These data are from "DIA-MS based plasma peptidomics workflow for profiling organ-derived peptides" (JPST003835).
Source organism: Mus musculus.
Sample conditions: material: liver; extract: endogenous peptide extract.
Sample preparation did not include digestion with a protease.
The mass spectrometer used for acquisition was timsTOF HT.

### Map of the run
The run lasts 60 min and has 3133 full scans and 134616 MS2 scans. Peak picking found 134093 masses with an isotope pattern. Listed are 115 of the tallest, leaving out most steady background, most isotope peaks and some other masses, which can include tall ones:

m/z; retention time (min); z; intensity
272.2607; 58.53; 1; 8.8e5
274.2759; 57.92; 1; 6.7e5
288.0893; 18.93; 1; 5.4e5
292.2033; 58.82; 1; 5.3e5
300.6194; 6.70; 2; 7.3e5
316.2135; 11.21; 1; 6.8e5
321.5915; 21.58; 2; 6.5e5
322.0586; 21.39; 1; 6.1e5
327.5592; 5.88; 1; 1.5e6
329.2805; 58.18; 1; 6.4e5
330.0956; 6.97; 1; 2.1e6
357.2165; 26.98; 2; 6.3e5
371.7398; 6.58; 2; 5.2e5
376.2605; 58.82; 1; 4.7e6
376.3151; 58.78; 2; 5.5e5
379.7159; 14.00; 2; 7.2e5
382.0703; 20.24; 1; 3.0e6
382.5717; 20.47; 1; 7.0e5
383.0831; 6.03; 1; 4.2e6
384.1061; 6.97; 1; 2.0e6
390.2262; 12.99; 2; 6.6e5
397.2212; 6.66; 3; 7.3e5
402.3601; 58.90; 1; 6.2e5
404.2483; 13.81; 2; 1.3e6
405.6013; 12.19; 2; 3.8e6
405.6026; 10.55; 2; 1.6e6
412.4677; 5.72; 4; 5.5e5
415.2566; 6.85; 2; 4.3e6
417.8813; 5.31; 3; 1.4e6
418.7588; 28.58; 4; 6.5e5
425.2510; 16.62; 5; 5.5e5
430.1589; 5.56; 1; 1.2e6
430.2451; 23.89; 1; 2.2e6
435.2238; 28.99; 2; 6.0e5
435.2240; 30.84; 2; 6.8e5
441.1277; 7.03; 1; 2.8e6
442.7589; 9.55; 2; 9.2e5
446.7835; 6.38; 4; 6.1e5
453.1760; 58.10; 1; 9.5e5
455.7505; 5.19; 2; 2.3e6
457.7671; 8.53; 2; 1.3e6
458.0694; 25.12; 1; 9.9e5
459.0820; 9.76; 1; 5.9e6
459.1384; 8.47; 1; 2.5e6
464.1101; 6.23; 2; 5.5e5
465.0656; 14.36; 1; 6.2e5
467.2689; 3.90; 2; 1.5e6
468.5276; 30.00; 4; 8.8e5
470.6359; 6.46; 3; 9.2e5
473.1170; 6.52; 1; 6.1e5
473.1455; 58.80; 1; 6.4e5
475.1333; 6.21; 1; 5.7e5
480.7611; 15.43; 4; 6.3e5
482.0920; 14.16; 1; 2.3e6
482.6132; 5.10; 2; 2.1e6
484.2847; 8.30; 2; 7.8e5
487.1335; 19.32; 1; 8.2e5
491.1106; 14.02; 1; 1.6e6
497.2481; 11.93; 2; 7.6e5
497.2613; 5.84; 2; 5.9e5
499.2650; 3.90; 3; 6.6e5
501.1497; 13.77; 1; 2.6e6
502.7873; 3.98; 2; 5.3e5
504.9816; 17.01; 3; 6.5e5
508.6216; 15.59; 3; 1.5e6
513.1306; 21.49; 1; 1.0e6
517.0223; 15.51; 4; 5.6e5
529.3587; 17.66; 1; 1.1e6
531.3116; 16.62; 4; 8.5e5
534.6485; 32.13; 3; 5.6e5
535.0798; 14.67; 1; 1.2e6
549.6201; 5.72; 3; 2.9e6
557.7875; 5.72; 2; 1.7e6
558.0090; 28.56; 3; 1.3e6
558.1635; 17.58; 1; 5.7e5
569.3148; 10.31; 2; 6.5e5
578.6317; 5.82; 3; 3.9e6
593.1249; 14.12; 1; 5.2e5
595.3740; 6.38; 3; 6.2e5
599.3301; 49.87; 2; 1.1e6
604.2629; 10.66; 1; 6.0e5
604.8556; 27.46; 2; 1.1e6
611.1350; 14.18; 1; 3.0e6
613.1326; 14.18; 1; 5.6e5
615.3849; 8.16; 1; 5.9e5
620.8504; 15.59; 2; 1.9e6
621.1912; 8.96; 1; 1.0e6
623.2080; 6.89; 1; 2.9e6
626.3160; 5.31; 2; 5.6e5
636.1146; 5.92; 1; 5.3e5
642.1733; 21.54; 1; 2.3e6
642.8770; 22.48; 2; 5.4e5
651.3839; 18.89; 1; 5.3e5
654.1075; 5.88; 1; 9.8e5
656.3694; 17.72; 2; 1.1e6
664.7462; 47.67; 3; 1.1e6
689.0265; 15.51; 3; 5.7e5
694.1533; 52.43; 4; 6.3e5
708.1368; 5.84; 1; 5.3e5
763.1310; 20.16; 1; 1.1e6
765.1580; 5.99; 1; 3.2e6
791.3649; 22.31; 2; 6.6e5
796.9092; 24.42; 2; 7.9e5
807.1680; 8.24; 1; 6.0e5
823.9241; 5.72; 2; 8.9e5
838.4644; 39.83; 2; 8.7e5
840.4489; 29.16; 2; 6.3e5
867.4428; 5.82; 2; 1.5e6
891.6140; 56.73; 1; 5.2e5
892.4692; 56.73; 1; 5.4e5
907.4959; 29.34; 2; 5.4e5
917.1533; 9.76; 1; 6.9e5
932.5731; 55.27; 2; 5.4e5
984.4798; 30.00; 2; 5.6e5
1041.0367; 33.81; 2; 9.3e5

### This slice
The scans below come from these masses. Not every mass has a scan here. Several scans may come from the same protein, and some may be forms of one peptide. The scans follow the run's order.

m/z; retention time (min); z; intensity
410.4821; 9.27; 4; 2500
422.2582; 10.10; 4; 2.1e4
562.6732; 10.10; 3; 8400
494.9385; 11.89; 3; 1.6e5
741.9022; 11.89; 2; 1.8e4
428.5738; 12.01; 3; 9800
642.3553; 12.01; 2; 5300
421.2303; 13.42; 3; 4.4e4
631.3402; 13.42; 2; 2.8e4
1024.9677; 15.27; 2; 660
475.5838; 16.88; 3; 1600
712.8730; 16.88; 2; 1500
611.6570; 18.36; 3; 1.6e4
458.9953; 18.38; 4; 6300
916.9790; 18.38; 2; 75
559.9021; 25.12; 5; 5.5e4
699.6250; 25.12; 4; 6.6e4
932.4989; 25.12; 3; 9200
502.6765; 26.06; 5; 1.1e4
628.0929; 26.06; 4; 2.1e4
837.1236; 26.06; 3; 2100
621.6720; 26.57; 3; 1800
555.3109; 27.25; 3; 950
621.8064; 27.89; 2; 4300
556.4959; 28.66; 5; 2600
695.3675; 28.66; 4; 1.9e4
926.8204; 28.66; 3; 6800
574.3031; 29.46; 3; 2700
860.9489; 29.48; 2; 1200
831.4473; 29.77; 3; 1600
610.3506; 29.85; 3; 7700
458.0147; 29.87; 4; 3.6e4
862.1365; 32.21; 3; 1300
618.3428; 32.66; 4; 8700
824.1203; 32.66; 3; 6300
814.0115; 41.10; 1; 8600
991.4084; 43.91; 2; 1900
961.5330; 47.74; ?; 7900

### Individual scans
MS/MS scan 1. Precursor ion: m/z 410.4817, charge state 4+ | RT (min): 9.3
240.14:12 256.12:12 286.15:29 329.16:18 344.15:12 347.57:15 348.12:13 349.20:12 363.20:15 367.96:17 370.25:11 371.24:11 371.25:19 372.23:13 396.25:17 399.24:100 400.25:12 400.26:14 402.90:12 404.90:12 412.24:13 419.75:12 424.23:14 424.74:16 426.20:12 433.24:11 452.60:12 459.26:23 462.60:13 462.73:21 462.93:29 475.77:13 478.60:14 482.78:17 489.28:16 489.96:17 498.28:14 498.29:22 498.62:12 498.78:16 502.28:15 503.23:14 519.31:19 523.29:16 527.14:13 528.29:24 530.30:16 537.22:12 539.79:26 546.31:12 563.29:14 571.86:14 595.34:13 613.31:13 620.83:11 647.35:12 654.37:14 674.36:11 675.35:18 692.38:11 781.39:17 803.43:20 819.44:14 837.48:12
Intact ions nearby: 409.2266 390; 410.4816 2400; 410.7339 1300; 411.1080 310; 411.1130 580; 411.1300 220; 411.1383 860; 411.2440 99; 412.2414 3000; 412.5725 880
Assignment: RELFEKQKFKSAQ
Probability: 99%
Close rivals: nothing close
Protein: Betaine--homocysteine S-methyltransferase 1 (Bhmt, O35490)
Labelled peaks: 433.24 [y4] | 482.78 [y8(2+)] | 620.83 [y10(2+)] | 286.15 [b2] | 399.24 [b3] | 546.31 [b4] | 675.35 [b5] | 803.43 [b6] | 530.30 [b8(2+)] | 402.90 [b9(3+)] | 498.28 [b12(3+)] | 563.29 [y5-NH3] | 819.44 [y7-NH3] | 528.29 [b4-H2O] | 371.24 [a3]

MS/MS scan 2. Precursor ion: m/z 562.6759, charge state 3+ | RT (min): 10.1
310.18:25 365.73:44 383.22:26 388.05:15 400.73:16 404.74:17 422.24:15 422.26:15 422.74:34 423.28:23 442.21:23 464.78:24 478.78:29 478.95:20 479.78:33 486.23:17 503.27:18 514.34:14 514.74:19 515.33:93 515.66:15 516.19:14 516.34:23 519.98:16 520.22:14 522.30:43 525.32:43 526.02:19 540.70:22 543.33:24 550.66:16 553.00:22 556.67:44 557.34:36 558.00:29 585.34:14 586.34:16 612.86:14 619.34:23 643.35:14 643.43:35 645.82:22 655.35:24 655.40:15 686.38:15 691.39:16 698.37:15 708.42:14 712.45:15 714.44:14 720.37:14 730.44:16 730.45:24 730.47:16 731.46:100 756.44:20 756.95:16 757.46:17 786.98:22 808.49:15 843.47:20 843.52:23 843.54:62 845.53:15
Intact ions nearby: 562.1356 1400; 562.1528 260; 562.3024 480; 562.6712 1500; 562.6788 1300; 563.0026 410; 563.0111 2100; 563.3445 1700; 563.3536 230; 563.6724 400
Assignment: [Acetyl]-ASERKTKLSKNLLR
Probability: 99%
Close rivals: nothing close
Protein: M-phase phosphoprotein 6 (Mphosph6, Q9D1Q1)
Labelled peaks: 515.33 [y4] | 643.43 [y5] | 730.45 [y6] | 365.73 [y6(2+)] | 843.54 [y7] | 786.98 [y13(2+)] | 486.23 [b4] | 843.47 [b7] | 422.24 [b7(2+)] | 478.78 [b8(2+)] | 522.30 [b9(2+)] | 586.34 [b10(2+)] | 756.44 [b13(2+)] | 712.45 [y6-H2O] | 691.39 [b12-NH3(2+)] | 556.67 [precursor-H2O(3+)]

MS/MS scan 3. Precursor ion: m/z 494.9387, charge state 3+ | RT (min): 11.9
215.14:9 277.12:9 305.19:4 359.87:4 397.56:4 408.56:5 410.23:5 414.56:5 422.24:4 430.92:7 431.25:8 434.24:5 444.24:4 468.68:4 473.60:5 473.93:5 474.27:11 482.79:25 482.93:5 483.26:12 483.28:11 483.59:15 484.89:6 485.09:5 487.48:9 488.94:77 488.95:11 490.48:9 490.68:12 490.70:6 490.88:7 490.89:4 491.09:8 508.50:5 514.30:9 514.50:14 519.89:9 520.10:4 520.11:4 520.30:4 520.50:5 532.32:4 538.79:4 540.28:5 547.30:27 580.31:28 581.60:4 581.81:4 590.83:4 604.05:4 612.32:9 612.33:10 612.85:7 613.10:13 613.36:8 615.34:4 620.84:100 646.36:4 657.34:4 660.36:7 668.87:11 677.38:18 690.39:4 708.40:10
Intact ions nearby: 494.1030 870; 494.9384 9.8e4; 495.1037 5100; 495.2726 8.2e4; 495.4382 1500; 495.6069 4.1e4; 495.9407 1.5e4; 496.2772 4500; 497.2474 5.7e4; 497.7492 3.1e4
Assignment: ELFEKQKFKSAQ
Probability: 99%
Close rivals: nothing close
Protein: Betaine--homocysteine S-methyltransferase 1 (Bhmt, O35490)
Labelled peaks: 580.31 [y5] | 708.40 [y6] | 482.79 [y8(2+)] | 547.30 [y9(2+)] | 620.84 [y10(2+)] | 677.38 [y11(2+)] | 668.87 [b11(2+)] | 690.39 [y6-H2O] | 410.23 [y7-NH3(2+)] | 474.27 [y8-NH3(2+)] | 538.79 [y9-NH3(2+)] | 612.32 [y10-NH3(2+)] | 660.36 [b11-NH3(2+)] | 215.14 [a2] | 488.94 [precursor-H2O(3+)] | 434.24 [internal-FKSA] | 514.30 [internal-EKQK] | 532.32 [internal-KQKF]

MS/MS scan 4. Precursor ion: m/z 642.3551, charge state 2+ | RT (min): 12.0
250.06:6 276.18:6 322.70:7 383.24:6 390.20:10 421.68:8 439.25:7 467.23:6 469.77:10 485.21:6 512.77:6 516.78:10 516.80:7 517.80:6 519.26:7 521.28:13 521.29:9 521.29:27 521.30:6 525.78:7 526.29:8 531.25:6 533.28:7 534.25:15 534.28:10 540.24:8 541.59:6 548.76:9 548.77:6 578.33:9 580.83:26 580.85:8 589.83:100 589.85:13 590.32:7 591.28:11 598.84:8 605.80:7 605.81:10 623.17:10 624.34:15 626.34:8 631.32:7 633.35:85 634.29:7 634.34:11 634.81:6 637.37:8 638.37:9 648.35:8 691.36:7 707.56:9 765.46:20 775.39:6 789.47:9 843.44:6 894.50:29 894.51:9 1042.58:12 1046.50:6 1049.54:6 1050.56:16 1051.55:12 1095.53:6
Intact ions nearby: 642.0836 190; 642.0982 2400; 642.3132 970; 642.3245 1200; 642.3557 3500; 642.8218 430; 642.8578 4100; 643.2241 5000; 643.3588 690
Assignment: ELFEKQKFKS
Probability: 99%
Close rivals: nothing close
Protein: Betaine--homocysteine S-methyltransferase 1 (Bhmt, O35490)
Labelled peaks: 637.37 [y5] | 765.46 [y6] | 383.24 [y6(2+)] | 894.50 [y7] | 521.29 [y8(2+)] | 390.20 [b3] | 775.39 [b6] | 1050.56 [b8] | 525.78 [b8(2+)] | 589.83 [b9(2+)] | 512.77 [y8-NH3(2+)] | 516.78 [b8-H2O(2+)] | 580.83 [b9-H2O(2+)] | 633.35 [precursor-H2O(2+)] | 533.28 [internal-FEKQ] | 526.29 [b8(2+) iso1]

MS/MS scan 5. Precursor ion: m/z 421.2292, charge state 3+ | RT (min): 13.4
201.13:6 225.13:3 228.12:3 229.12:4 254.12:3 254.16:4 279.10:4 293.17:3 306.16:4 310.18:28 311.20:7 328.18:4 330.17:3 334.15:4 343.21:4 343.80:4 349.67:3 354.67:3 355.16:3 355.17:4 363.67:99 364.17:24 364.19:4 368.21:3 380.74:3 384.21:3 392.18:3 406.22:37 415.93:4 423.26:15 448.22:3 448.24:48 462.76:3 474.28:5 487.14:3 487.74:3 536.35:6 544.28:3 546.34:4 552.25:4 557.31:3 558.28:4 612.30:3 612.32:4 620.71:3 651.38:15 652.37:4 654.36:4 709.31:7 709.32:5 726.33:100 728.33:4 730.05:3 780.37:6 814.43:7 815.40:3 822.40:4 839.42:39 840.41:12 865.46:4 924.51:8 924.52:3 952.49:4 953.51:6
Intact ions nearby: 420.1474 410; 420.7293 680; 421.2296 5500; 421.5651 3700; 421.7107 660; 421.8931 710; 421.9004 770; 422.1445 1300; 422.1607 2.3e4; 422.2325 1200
Assignment: RPGHYDILYK
Probability: 99%
Close rivals: nothing close
Protein: Ubiquitin thioesterase OTUB1 (Otub1, Q7TQI3)
Labelled peaks: 310.18 [y2] | 423.26 [y3] | 536.35 [y4] | 651.38 [y5] | 814.43 [y6] | 254.16 [b2] | 448.24 [b4] | 306.16 [b5(2+)] | 726.33 [b6] | 363.67 [b6(2+)] | 839.42 [b7] | 952.49 [b8] | 558.28 [b9(2+)] | 544.28 [y9-H2O(2+)] | 293.17 [b3-H2O] | 709.31 [b6-NH3] | 354.67 [b6-H2O(2+)] | 355.16 [b6-NH3(2+)] | 822.40 [b7-NH3] | 924.51 [a8] | 201.13 [internal-DI-CO] | 229.12 [internal-DI] | 279.10 [internal-YD] | 392.18 [internal-YDI]

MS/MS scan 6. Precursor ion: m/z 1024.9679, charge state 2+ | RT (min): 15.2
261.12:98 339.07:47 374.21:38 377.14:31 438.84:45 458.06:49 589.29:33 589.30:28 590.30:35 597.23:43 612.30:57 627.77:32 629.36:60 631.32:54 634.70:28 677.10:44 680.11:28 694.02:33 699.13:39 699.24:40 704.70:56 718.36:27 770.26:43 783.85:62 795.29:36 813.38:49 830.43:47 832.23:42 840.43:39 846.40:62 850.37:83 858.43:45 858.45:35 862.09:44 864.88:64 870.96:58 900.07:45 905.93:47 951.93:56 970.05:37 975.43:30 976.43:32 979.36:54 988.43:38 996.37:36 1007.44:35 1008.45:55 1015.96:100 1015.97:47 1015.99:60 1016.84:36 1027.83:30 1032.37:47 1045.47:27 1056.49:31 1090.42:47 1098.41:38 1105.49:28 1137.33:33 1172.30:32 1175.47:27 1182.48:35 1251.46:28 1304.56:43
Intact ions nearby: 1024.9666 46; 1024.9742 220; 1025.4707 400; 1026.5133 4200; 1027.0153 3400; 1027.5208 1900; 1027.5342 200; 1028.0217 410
Assignment: ATKAEEDLSEEEQSQLNQ
Probability: 90%
Close rivals: nothing close
Protein: Nitric oxide-associated protein 1 (Noa1, Q9JJG9)
Labelled peaks: 261.12 [y2] | 374.21 [y3] | 589.29 [y5] | 846.40 [y7] | 975.43 [y8] | 858.43 [b8] | 951.93 [b17(2+)] | 612.30 [b6-H2O] | 840.43 [b8-H2O] | 1056.49 [b10-H2O] | 830.43 [a8] | 1015.96 [precursor-H2O(2+)] | 976.43 [y8 iso1]

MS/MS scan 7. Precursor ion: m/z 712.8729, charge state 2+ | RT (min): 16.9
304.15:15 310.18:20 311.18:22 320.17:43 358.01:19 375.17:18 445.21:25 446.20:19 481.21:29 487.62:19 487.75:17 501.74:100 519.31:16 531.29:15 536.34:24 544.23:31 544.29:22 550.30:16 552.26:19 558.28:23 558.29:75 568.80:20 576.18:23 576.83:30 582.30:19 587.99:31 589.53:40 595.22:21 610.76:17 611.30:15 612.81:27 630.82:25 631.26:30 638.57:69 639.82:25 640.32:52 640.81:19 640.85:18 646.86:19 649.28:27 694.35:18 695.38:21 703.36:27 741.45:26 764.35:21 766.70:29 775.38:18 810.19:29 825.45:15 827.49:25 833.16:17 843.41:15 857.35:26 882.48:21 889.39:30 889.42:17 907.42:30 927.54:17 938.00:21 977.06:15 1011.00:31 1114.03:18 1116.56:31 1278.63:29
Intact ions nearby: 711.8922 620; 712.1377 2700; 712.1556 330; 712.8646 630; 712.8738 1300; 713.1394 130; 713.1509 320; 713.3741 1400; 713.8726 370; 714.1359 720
Compared with scan 5, this peptide measures about 163.07 Da heavier. The peaks in common include that scan's y2 and y4. Shifted by that mass, divided by the ion's charge: that scan's b4 to 611.30 (b5 here), b6 to 889.39 (b7 here), b6(2+) to 445.21 (b7(2+) here), b9(2+) to 639.82 (b10(2+) here).
Assignment: YRPGHYDILYK
Probability: 98%
Close rivals: nothing close
Protein: Ubiquitin thioesterase OTUB1 (Otub1, Q7TQI3)
Labelled peaks: 310.18 [y2] | 536.34 [y4] | 320.17 [b2] | 611.30 [b5] | 889.39 [b7] | 445.21 [b7(2+)] | 501.74 [b8(2+)] | 558.29 [b9(2+)] | 1278.63 [b10] | 639.82 [b10(2+)] | 519.31 [y4-NH3] | 544.29 [y9-H2O(2+)] | 630.82 [b10-H2O(2+)] | 311.18 [internal-RPG]

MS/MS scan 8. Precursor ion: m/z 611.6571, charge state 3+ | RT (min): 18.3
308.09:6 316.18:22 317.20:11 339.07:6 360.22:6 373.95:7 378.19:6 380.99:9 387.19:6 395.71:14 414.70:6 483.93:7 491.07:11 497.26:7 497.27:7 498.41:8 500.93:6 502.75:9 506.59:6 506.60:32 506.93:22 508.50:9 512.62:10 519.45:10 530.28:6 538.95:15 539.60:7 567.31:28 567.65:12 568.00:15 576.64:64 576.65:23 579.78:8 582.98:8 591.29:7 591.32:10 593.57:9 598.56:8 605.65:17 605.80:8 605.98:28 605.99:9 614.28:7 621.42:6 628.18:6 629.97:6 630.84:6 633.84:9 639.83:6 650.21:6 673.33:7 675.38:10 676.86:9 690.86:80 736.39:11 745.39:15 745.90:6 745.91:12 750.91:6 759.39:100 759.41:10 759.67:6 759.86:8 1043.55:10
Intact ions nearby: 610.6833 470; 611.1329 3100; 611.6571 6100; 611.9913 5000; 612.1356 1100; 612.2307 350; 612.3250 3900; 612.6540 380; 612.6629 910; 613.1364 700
Assignment: QHRRPDLYGSLGHPLS
Probability: 90%
Close rivals: nothing close
Protein: Deaminated glutathione amidase (Nit1, Q8VDK1)
Labelled peaks: 316.18 [y3] | 1043.55 [y10] | 675.38 [b5] | 395.71 [b6(2+)] | 605.80 [b10(2+)] | 690.86 [b12(2+)] | 759.39 [b13(2+)] | 387.19 [b6-NH3(2+)] | 605.65 [precursor-H2O(3+)] | 605.98 [precursor-NH3(3+)]

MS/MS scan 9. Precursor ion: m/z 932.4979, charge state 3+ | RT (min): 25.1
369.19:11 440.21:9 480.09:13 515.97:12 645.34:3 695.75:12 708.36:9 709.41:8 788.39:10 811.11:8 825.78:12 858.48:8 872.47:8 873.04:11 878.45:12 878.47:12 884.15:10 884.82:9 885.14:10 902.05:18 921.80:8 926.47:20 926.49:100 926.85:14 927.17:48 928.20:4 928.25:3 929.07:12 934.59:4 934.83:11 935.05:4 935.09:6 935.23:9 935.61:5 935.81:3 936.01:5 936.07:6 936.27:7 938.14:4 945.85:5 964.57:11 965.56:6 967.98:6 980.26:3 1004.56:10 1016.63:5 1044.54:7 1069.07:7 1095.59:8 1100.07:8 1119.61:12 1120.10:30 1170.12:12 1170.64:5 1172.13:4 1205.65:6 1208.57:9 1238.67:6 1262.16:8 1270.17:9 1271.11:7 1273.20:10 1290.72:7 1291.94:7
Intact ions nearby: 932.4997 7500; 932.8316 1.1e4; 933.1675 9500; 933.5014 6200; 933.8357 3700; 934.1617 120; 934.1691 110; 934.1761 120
Assignment: QKEATTEQQLRELFEKQKFKSAQ
Probability: 90%
Close rivals: nothing close
Protein: Betaine--homocysteine S-methyltransferase 1 (Bhmt, O35490)
Labelled peaks: 964.57 [y8] | 1004.56 [y16(2+)] | 1069.07 [y17(2+)] | 1119.61 [y18(2+)] | 1170.12 [y19(2+)] | 1205.65 [y20(2+)] | 1270.17 [y21(2+)] | 788.39 [b7] | 1044.54 [b17(2+)] | 440.21 [b4-NH3] | 1100.07 [b18-NH3(2+)] | 926.49 [precursor-H2O(3+)]

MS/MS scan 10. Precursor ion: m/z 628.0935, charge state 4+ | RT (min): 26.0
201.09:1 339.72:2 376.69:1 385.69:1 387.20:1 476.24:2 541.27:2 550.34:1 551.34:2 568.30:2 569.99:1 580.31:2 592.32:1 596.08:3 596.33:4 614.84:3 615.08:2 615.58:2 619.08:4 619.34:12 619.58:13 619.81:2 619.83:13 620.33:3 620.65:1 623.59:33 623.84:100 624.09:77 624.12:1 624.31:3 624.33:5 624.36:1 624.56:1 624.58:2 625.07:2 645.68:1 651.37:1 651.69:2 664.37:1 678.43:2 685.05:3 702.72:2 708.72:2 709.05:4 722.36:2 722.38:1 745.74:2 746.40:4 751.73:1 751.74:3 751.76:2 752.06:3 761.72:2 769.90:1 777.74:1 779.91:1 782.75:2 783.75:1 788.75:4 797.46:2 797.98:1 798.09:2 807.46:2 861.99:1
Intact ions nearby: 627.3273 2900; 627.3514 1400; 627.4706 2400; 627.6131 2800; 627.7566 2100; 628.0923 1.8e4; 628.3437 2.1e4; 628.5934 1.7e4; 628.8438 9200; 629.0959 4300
Assignment: QKEATTEQQLRELFEKQKFK
Probability: 90%
Close rivals: nothing close
Protein: Betaine--homocysteine S-methyltransferase 1 (Bhmt, O35490)
Labelled peaks: 550.34 [y4] | 678.43 [y5] | 339.72 [y5(2+)] | 807.46 [y6] | 797.46 [y12(2+)] | 651.37 [y15(3+)] | 685.05 [y16(3+)] | 708.72 [y17(3+)] | 751.73 [y18(3+)] | 596.08 [y19(4+)] | 568.30 [b14(3+)] | 541.27 [b5-NH3] | 385.69 [b7-H2O(2+)] | 769.90 [b13-NH3(2+)] | 623.59 [precursor-H2O(4+)] | 623.84 [precursor-NH3(4+)] | 201.09 [internal-EA] | 596.33 [y19(4+) iso1] | 624.09 [precursor-NH3(4+) iso1] | 709.05 [y17(3+) iso1] | 752.06 [y18(3+) iso1]

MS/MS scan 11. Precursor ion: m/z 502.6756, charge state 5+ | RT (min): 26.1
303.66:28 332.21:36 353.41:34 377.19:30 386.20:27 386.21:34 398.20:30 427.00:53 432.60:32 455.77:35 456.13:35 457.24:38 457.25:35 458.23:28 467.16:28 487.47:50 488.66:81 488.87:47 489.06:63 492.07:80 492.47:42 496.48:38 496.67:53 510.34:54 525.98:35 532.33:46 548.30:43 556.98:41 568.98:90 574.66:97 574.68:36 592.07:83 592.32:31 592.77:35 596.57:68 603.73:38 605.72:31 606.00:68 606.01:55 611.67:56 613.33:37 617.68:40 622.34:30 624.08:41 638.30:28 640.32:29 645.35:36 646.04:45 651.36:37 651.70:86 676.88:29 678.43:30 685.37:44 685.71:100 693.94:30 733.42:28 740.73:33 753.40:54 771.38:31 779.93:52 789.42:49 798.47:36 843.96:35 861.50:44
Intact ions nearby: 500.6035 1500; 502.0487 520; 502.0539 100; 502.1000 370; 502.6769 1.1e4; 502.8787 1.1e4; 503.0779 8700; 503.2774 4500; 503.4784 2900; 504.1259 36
Assignment: QKEATTEQQLRELFEKQKFK
Probability: 90%
Close rivals: nothing close
Protein: Betaine--homocysteine S-methyltransferase 1 (Bhmt, O35490)
Labelled peaks: 678.43 [y5] | 676.88 [y10(2+)] | 733.42 [y11(2+)] | 861.50 [y13(2+)] | 574.66 [y13(3+)] | 617.68 [y14(3+)] | 651.36 [y15(3+)] | 386.20 [b3] | 457.24 [b4] | 532.33 [y4-H2O]

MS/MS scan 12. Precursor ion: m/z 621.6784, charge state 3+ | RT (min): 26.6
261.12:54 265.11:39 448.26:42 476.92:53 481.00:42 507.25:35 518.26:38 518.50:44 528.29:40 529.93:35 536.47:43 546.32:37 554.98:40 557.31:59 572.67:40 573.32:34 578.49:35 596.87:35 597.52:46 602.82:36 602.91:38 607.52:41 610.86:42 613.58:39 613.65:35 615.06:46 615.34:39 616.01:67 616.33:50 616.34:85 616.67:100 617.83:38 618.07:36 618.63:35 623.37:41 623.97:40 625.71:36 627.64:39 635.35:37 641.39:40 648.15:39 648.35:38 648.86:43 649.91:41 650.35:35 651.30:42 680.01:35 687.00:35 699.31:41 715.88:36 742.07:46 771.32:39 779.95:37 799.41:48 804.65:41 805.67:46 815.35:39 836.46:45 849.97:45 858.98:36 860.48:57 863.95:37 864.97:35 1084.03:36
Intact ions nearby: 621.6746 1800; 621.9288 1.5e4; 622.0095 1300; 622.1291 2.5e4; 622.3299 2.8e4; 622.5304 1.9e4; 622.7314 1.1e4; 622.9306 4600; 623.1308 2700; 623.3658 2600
Assignment: HLKSQLEVNGRNNLIQ
Probability: 40%
Close rivals: something unlisted, 60%
Protein: Muscleblind-like protein 3 (Mbnl3, Q8R003), if the peptide is right
Labelled peaks: 635.35 [y11(2+)] | 836.46 [b7] | 858.98 [b15(2+)] | 448.26 [b4-H2O] | 849.97 [b15-H2O(2+)] | 616.01 [precursor-NH3(3+)] | 616.34 [precursor-NH3(3+) iso1]

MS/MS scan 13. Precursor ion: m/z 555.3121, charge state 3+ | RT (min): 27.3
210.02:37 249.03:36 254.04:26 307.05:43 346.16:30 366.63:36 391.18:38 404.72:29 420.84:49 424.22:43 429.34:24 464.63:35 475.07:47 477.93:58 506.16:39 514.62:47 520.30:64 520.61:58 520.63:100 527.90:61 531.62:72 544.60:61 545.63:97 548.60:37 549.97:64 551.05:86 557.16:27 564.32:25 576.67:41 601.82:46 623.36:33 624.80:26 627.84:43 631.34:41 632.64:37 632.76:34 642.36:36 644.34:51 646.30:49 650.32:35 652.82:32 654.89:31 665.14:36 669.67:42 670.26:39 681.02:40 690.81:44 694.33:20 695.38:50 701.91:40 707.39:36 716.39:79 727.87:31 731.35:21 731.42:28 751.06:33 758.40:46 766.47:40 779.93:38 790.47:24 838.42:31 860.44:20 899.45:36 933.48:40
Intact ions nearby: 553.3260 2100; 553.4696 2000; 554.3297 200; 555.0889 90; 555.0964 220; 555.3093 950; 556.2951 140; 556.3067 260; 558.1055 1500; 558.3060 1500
Assignment: [Gln->pyro-Glu]-QLRELFEKQKFKS
Probability: 75%
Close rivals: something unlisted, 25%
Protein: Betaine--homocysteine S-methyltransferase 1 (Bhmt, O35490), if the peptide is right
Labelled peaks: 623.36 [b5] | 899.45 [b7] | 642.36 [b10(2+)] | 779.93 [b12(2+)] | 707.39 [b11-NH3(2+)]

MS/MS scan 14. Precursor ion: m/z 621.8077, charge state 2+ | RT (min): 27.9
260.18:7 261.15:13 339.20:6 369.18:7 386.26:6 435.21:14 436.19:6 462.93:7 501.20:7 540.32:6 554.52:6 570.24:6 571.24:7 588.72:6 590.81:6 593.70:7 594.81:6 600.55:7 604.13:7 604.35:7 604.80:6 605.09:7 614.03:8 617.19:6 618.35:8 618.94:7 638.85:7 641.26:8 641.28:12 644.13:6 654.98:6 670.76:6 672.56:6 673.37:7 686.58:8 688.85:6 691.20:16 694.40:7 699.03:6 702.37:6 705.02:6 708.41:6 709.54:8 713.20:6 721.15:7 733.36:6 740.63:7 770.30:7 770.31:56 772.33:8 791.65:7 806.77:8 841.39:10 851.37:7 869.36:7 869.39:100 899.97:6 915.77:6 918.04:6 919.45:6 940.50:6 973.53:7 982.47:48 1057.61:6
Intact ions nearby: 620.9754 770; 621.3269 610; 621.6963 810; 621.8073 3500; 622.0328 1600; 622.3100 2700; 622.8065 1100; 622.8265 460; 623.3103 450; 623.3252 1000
Assignment: MHTEAAEVLLE
Probability: 99%
Close rivals: nothing close
Protein: 3-hydroxyisobutyryl-CoA hydrolase, mitochondrial (Hibch, Q8QZS1)
Labelled peaks: 261.15 [y2] | 673.37 [y6] | 570.24 [b5] | 641.28 [b6] | 770.31 [b7] | 869.39 [b8] | 982.47 [b9] | 851.37 [b8-H2O] | 841.39 [a8]

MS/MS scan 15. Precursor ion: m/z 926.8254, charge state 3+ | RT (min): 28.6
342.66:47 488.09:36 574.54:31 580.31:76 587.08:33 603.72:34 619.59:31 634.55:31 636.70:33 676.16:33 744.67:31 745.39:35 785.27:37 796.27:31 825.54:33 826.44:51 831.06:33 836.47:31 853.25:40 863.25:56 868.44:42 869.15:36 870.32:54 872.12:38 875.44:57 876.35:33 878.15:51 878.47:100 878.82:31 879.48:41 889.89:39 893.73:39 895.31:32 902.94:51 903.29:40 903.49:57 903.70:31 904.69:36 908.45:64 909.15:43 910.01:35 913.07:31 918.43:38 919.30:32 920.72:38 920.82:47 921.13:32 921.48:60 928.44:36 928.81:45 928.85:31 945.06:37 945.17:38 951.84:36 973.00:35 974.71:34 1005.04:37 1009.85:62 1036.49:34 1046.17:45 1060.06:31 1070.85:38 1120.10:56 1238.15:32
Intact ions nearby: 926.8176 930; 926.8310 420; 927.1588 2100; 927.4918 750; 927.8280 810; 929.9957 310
Assignment: [Gln->pyro-Glu]-QKEATTEQQLRELFEKQKFKSAQ
Probability: 60%
Close rivals: something unlisted, 40%
Protein: Betaine--homocysteine S-methyltransferase 1 (Bhmt, O35490), if the peptide is right
Labelled peaks: 580.31 [y5] | 836.47 [y7] | 1060.06 [y17-H2O(2+)] | 920.82 [precursor-H2O(3+)] | 921.13 [precursor-NH3(3+)]

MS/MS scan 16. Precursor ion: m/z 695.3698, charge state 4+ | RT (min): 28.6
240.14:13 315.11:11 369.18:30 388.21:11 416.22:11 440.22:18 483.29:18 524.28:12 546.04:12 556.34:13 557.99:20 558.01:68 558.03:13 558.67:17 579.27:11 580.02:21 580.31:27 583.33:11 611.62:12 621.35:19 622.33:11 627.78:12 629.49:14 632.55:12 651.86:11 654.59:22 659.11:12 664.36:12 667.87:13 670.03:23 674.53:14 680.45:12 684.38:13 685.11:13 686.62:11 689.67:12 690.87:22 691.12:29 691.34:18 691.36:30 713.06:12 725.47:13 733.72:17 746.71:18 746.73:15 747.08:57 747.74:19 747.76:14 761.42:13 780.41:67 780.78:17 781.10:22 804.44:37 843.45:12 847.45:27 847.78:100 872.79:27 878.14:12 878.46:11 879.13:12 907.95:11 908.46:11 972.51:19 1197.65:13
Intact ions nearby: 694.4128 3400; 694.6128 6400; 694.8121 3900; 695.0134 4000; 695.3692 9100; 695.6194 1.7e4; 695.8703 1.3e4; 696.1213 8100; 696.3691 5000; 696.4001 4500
Assignment: [Gln->pyro-Glu]-QKEATTEQQLRELFEKQKFKSAQ
Probability: 90%
Close rivals: nothing close
Protein: Betaine--homocysteine S-methyltransferase 1 (Bhmt, O35490)
Labelled peaks: 580.31 [y5] | 670.03 [y16(3+)] | 713.06 [y17(3+)] | 746.73 [y18(3+)] | 780.41 [y19(3+)] | 240.14 [b2] | 369.18 [b3] | 440.22 [b4] | 907.95 [b15(2+)] | 733.72 [b18(3+)] | 878.14 [b22(3+)] | 691.36 [y6-NH3] | 690.87 [precursor-H2O(4+)] | 691.12 [precursor-NH3(4+)]

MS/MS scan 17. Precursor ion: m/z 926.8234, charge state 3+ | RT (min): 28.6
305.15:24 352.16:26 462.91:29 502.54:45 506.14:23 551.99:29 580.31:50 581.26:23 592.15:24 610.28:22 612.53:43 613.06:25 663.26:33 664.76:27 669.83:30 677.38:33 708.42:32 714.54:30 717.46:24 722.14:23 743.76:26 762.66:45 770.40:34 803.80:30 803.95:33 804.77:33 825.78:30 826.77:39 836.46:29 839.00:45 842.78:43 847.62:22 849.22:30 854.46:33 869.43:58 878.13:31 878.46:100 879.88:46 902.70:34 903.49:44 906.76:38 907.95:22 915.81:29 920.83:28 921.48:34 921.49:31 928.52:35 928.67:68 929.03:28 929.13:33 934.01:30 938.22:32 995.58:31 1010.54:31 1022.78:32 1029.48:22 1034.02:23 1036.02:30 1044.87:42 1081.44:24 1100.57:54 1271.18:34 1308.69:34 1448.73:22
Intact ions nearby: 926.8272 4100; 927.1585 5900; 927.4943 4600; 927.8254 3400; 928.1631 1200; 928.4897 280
Compared with scan 3, the neutral mass is about 1295.65 Da heavier. The peaks in common include scan 3's y5, y6 and y11(2+).
Assignment: [Gln->pyro-Glu]-QKEATTEQQLRELFEKQKFKSAQ
Probability: 90%
Close rivals: nothing close
Protein: Betaine--homocysteine S-methyltransferase 1 (Bhmt, O35490)
Labelled peaks: 305.15 [y3] | 580.31 [y5] | 708.42 [y6] | 836.46 [y7] | 677.38 [y11(2+)] | 907.95 [b15(2+)] | 1036.02 [b17(2+)] | 920.83 [precursor-H2O(3+)]

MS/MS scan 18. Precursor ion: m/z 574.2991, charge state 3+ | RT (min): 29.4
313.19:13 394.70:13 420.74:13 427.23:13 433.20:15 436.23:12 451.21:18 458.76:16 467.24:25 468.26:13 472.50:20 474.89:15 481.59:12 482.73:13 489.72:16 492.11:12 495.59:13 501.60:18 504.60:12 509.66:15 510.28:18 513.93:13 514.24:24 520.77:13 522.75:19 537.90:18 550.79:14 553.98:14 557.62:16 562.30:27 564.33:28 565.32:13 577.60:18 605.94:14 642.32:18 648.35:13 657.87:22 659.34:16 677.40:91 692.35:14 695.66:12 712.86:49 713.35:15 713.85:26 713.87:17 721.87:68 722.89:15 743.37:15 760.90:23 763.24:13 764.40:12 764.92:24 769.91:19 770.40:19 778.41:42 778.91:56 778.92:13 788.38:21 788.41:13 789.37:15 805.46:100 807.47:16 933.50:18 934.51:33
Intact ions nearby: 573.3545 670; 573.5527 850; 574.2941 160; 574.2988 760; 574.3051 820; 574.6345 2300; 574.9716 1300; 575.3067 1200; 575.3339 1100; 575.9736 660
Assignment: QKEATTEQQLRELF
Probability: 90%
Close rivals: nothing close
Protein: Betaine--homocysteine S-methyltransferase 1 (Bhmt, O35490)
Labelled peaks: 677.40 [y5] | 805.46 [y6] | 659.34 [b6] | 788.38 [b7] | 394.70 [b7(2+)] | 522.75 [b9(2+)] | 721.87 [b12(2+)] | 778.41 [b13(2+)] | 788.41 [y13-NH3(2+)] | 642.32 [b6-NH3] | 514.24 [b9-NH3(2+)] | 712.86 [b12-H2O(2+)] | 713.35 [b12-NH3(2+)] | 713.85 [b12-NH3(2+) iso1] | 778.91 [b13(2+) iso1]

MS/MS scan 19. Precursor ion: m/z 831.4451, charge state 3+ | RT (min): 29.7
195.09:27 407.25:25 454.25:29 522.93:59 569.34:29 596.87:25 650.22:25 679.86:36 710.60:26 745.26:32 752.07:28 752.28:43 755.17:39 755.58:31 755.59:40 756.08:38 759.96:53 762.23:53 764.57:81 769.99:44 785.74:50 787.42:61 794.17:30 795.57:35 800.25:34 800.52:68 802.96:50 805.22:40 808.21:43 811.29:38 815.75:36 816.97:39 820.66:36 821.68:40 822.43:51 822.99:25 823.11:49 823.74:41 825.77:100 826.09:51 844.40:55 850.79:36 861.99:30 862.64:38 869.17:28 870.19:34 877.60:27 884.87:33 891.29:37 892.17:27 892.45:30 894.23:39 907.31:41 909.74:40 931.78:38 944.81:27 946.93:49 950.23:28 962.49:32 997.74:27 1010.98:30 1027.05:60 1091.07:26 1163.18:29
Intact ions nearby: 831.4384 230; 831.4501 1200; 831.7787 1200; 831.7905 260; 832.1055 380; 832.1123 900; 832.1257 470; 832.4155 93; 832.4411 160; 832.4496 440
Assignment: [Gln->pyro-Glu]-QKEATTEQQLRELFEKQKFK
Probability: 60%
Close rivals: something unlisted, 40%
Protein: Betaine--homocysteine S-methyltransferase 1 (Bhmt, O35490), if the peptide is right
Labelled peaks: 1027.05 [y16(2+)] | 1091.07 [b18-H2O(2+)] | 825.77 [precursor-NH3(3+)]

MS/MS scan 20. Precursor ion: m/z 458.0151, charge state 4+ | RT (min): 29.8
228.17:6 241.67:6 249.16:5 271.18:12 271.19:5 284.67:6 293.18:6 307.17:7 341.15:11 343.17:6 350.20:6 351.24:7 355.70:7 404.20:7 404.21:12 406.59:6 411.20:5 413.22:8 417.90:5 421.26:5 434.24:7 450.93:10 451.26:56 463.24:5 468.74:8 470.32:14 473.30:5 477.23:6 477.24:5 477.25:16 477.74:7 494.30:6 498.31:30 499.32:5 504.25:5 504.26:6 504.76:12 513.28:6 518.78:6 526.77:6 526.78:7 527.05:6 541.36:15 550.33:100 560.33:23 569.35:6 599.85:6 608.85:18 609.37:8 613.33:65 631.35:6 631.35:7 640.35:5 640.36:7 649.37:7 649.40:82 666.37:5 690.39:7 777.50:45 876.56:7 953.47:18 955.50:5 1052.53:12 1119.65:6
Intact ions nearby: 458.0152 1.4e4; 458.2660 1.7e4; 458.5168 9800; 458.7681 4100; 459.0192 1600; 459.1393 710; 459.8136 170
Assignment: RAKPPRAVDGATTRPVH
Probability: 90%
Close rivals: nothing close
Protein: Uncharacterized protein (9430077A04Rik, Q8BS71)
Labelled peaks: 355.70 [y6(2+)] | 953.47 [y9] | 477.24 [y9(2+)] | 1052.53 [y10] | 526.78 [y10(2+)] | 640.35 [y12(2+)] | 876.56 [b8] | 350.20 [b10(3+)] | 1119.65 [b11] | 560.33 [b11(2+)] | 468.74 [y9-NH3(2+)] | 631.35 [y12-H2O(2+)]

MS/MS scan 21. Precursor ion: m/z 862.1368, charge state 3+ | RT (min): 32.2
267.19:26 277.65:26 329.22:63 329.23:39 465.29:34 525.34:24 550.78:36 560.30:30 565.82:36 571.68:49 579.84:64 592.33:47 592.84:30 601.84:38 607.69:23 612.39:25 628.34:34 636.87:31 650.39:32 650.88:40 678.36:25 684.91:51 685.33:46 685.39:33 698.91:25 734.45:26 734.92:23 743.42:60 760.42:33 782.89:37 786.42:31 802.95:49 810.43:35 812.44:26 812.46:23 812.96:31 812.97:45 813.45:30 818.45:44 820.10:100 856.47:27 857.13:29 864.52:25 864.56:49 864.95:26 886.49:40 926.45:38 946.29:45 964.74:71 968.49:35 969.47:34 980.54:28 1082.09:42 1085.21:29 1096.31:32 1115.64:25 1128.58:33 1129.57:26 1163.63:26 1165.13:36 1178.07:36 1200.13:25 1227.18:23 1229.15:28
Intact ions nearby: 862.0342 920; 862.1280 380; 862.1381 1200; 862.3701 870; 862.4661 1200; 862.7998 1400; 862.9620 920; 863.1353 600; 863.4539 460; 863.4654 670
Assignment: KTVPKTVDNFVALATGEKGFGYKN
Probability: 90%
Close rivals: nothing close
Protein: Peptidyl-prolyl cis-trans isomerase B (Ppib, P24369)
Labelled peaks: 685.33 [y6] | 550.78 [y10(2+)] | 678.36 [y13(2+)] | 1128.58 [y21(2+)] | 329.22 [b3] | 565.82 [b10(2+)] | 650.88 [b12(2+)] | 886.49 [b17(2+)] | 698.91 [b13-NH3(2+)] | 812.96 [b16-H2O(2+)] | 813.45 [b16-NH3(2+)] | 856.47 [precursor-NH3(3+)]

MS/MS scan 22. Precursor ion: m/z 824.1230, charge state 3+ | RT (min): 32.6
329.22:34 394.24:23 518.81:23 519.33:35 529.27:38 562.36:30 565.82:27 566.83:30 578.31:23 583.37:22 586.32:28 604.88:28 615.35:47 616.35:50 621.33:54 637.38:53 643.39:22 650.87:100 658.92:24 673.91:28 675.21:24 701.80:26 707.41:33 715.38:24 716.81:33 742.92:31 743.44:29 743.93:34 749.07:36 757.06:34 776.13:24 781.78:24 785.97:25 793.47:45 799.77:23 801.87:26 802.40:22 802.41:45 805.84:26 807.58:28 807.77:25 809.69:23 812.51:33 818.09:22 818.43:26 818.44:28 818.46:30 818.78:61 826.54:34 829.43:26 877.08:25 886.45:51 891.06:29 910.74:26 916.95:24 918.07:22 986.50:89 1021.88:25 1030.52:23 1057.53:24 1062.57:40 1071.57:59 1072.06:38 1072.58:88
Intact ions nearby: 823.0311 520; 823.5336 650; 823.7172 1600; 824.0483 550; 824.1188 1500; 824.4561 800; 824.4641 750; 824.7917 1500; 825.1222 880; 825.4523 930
Against scan 21, this peptide measures about 114.04 Da lighter. The peaks in common include that scan's b3, b10(2+) and b12(2+). Shifted by that mass, divided by the ion's charge: scan 21's y13(2+) to 621.33 (y12(2+) here), y21(2+) to 1071.57 (y20(2+) here).
Assignment: KTVPKTVDNFVALATGEKGFGYK
Probability: 90%
Close rivals: nothing close
Protein: Peptidyl-prolyl cis-trans isomerase B (Ppib, P24369)
Labelled peaks: 986.50 [y9] | 1057.53 [y10] | 529.27 [y10(2+)] | 621.33 [y12(2+)] | 1071.57 [y20(2+)] | 329.22 [b3] | 565.82 [b10(2+)] | 615.35 [b11(2+)] | 650.87 [b12(2+)] | 707.41 [b13(2+)] | 1062.57 [y20-H2O(2+)] | 1072.58 [b21-NH3(2+)] | 818.44 [precursor-NH3(3+)] | 818.78 [precursor-NH3(3+) iso1]

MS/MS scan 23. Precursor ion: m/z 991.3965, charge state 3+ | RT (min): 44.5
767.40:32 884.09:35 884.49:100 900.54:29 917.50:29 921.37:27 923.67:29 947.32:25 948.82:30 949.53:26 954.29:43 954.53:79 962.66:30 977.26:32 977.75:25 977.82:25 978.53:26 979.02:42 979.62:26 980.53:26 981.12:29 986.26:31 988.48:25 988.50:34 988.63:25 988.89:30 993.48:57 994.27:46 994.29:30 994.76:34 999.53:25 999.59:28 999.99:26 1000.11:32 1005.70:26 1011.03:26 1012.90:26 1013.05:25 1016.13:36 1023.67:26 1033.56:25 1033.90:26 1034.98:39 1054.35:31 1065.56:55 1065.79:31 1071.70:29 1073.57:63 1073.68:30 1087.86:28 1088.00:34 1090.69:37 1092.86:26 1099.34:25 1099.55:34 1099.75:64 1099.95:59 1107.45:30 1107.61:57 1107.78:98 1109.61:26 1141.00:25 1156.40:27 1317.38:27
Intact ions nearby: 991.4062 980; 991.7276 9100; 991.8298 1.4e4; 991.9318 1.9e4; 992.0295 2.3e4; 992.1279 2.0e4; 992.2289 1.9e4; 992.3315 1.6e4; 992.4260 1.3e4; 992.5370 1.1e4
Assignment: no reliable match

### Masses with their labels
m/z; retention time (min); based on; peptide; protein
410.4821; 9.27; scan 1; RELFEKQKFKSAQ; Bhmt
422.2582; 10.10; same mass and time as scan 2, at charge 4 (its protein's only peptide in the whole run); [Acetyl]-ASERKTKLSKNLLR; Mphosph6 (rests on one peptide)
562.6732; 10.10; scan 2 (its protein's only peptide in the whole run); [Acetyl]-ASERKTKLSKNLLR; Mphosph6 (rests on one peptide)
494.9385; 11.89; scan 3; ELFEKQKFKSAQ; Bhmt
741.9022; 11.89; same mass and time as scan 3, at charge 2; ELFEKQKFKSAQ; Bhmt
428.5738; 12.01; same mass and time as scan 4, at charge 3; ELFEKQKFKS; Bhmt
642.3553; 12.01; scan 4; ELFEKQKFKS; Bhmt
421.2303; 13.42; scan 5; RPGHYDILYK; Otub1
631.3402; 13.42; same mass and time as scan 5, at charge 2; RPGHYDILYK; Otub1
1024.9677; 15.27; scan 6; ATKAEEDLSEEEQSQLNQ; Noa1
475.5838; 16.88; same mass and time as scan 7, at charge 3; YRPGHYDILYK; Otub1
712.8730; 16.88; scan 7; YRPGHYDILYK; Otub1
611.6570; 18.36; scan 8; QHRRPDLYGSLGHPLS; Nit1
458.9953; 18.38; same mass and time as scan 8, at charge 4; QHRRPDLYGSLGHPLS; Nit1
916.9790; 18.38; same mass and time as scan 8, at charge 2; QHRRPDLYGSLGHPLS; Nit1
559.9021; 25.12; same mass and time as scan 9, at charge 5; QKEATTEQQLRELFEKQKFKSAQ; Bhmt
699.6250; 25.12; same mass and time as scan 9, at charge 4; QKEATTEQQLRELFEKQKFKSAQ; Bhmt
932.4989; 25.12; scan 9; QKEATTEQQLRELFEKQKFKSAQ; Bhmt
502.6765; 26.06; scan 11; QKEATTEQQLRELFEKQKFK; Bhmt
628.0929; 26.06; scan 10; QKEATTEQQLRELFEKQKFK; Bhmt
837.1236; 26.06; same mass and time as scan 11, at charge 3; QKEATTEQQLRELFEKQKFK; Bhmt
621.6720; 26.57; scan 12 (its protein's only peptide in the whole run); HLKSQLEVNGRNNLIQ (only a guess); Mbnl3, if the peptide is right (rests on one peptide)
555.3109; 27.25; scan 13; [Gln->pyro-Glu]-QLRELFEKQKFKS (uncertain); Bhmt, if the peptide is right
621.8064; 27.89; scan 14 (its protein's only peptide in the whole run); MHTEAAEVLLE; Hibch (rests on one peptide)
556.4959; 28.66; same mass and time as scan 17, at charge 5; [Gln->pyro-Glu]-QKEATTEQQLRELFEKQKFKSAQ; Bhmt
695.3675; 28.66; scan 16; [Gln->pyro-Glu]-QKEATTEQQLRELFEKQKFKSAQ; Bhmt
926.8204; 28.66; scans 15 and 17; [Gln->pyro-Glu]-QKEATTEQQLRELFEKQKFKSAQ; Bhmt
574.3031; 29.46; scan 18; QKEATTEQQLRELF; Bhmt
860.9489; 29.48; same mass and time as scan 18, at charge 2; QKEATTEQQLRELF; Bhmt
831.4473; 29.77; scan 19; [Gln->pyro-Glu]-QKEATTEQQLRELFEKQKFK (uncertain); Bhmt, if the peptide is right
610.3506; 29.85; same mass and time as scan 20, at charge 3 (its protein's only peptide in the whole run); RAKPPRAVDGATTRPVH; Uncharacterized protein (Q8BS71) (rests on one peptide)
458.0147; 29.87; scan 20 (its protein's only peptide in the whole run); RAKPPRAVDGATTRPVH; Uncharacterized protein (Q8BS71) (rests on one peptide)
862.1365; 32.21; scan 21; KTVPKTVDNFVALATGEKGFGYKN; Ppib
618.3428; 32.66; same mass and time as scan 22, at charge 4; KTVPKTVDNFVALATGEKGFGYK; Ppib
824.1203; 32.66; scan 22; KTVPKTVDNFVALATGEKGFGYK; Ppib
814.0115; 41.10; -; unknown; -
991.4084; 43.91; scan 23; unknown; -
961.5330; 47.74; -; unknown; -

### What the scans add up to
- Scans 1, 3, 4, 9, 10, 11, 16, 17 and 18: 6 peptides of Betaine--homocysteine S-methyltransferase 1 (Bhmt, O35490). These scans cover residues 385-407 of its 407 residues. Scans 13, 15 and 19 may belong here too.
- Scans 5 and 7: 2 peptides of Ubiquitin thioesterase OTUB1 (Otub1, Q7TQI3). These scans cover residues 261-271 of its 271 residues.
- Scans 21 and 22: 2 peptides of Peptidyl-prolyl cis-trans isomerase B (Ppib, P24369). These scans cover residues 67-90 of its 216 residues.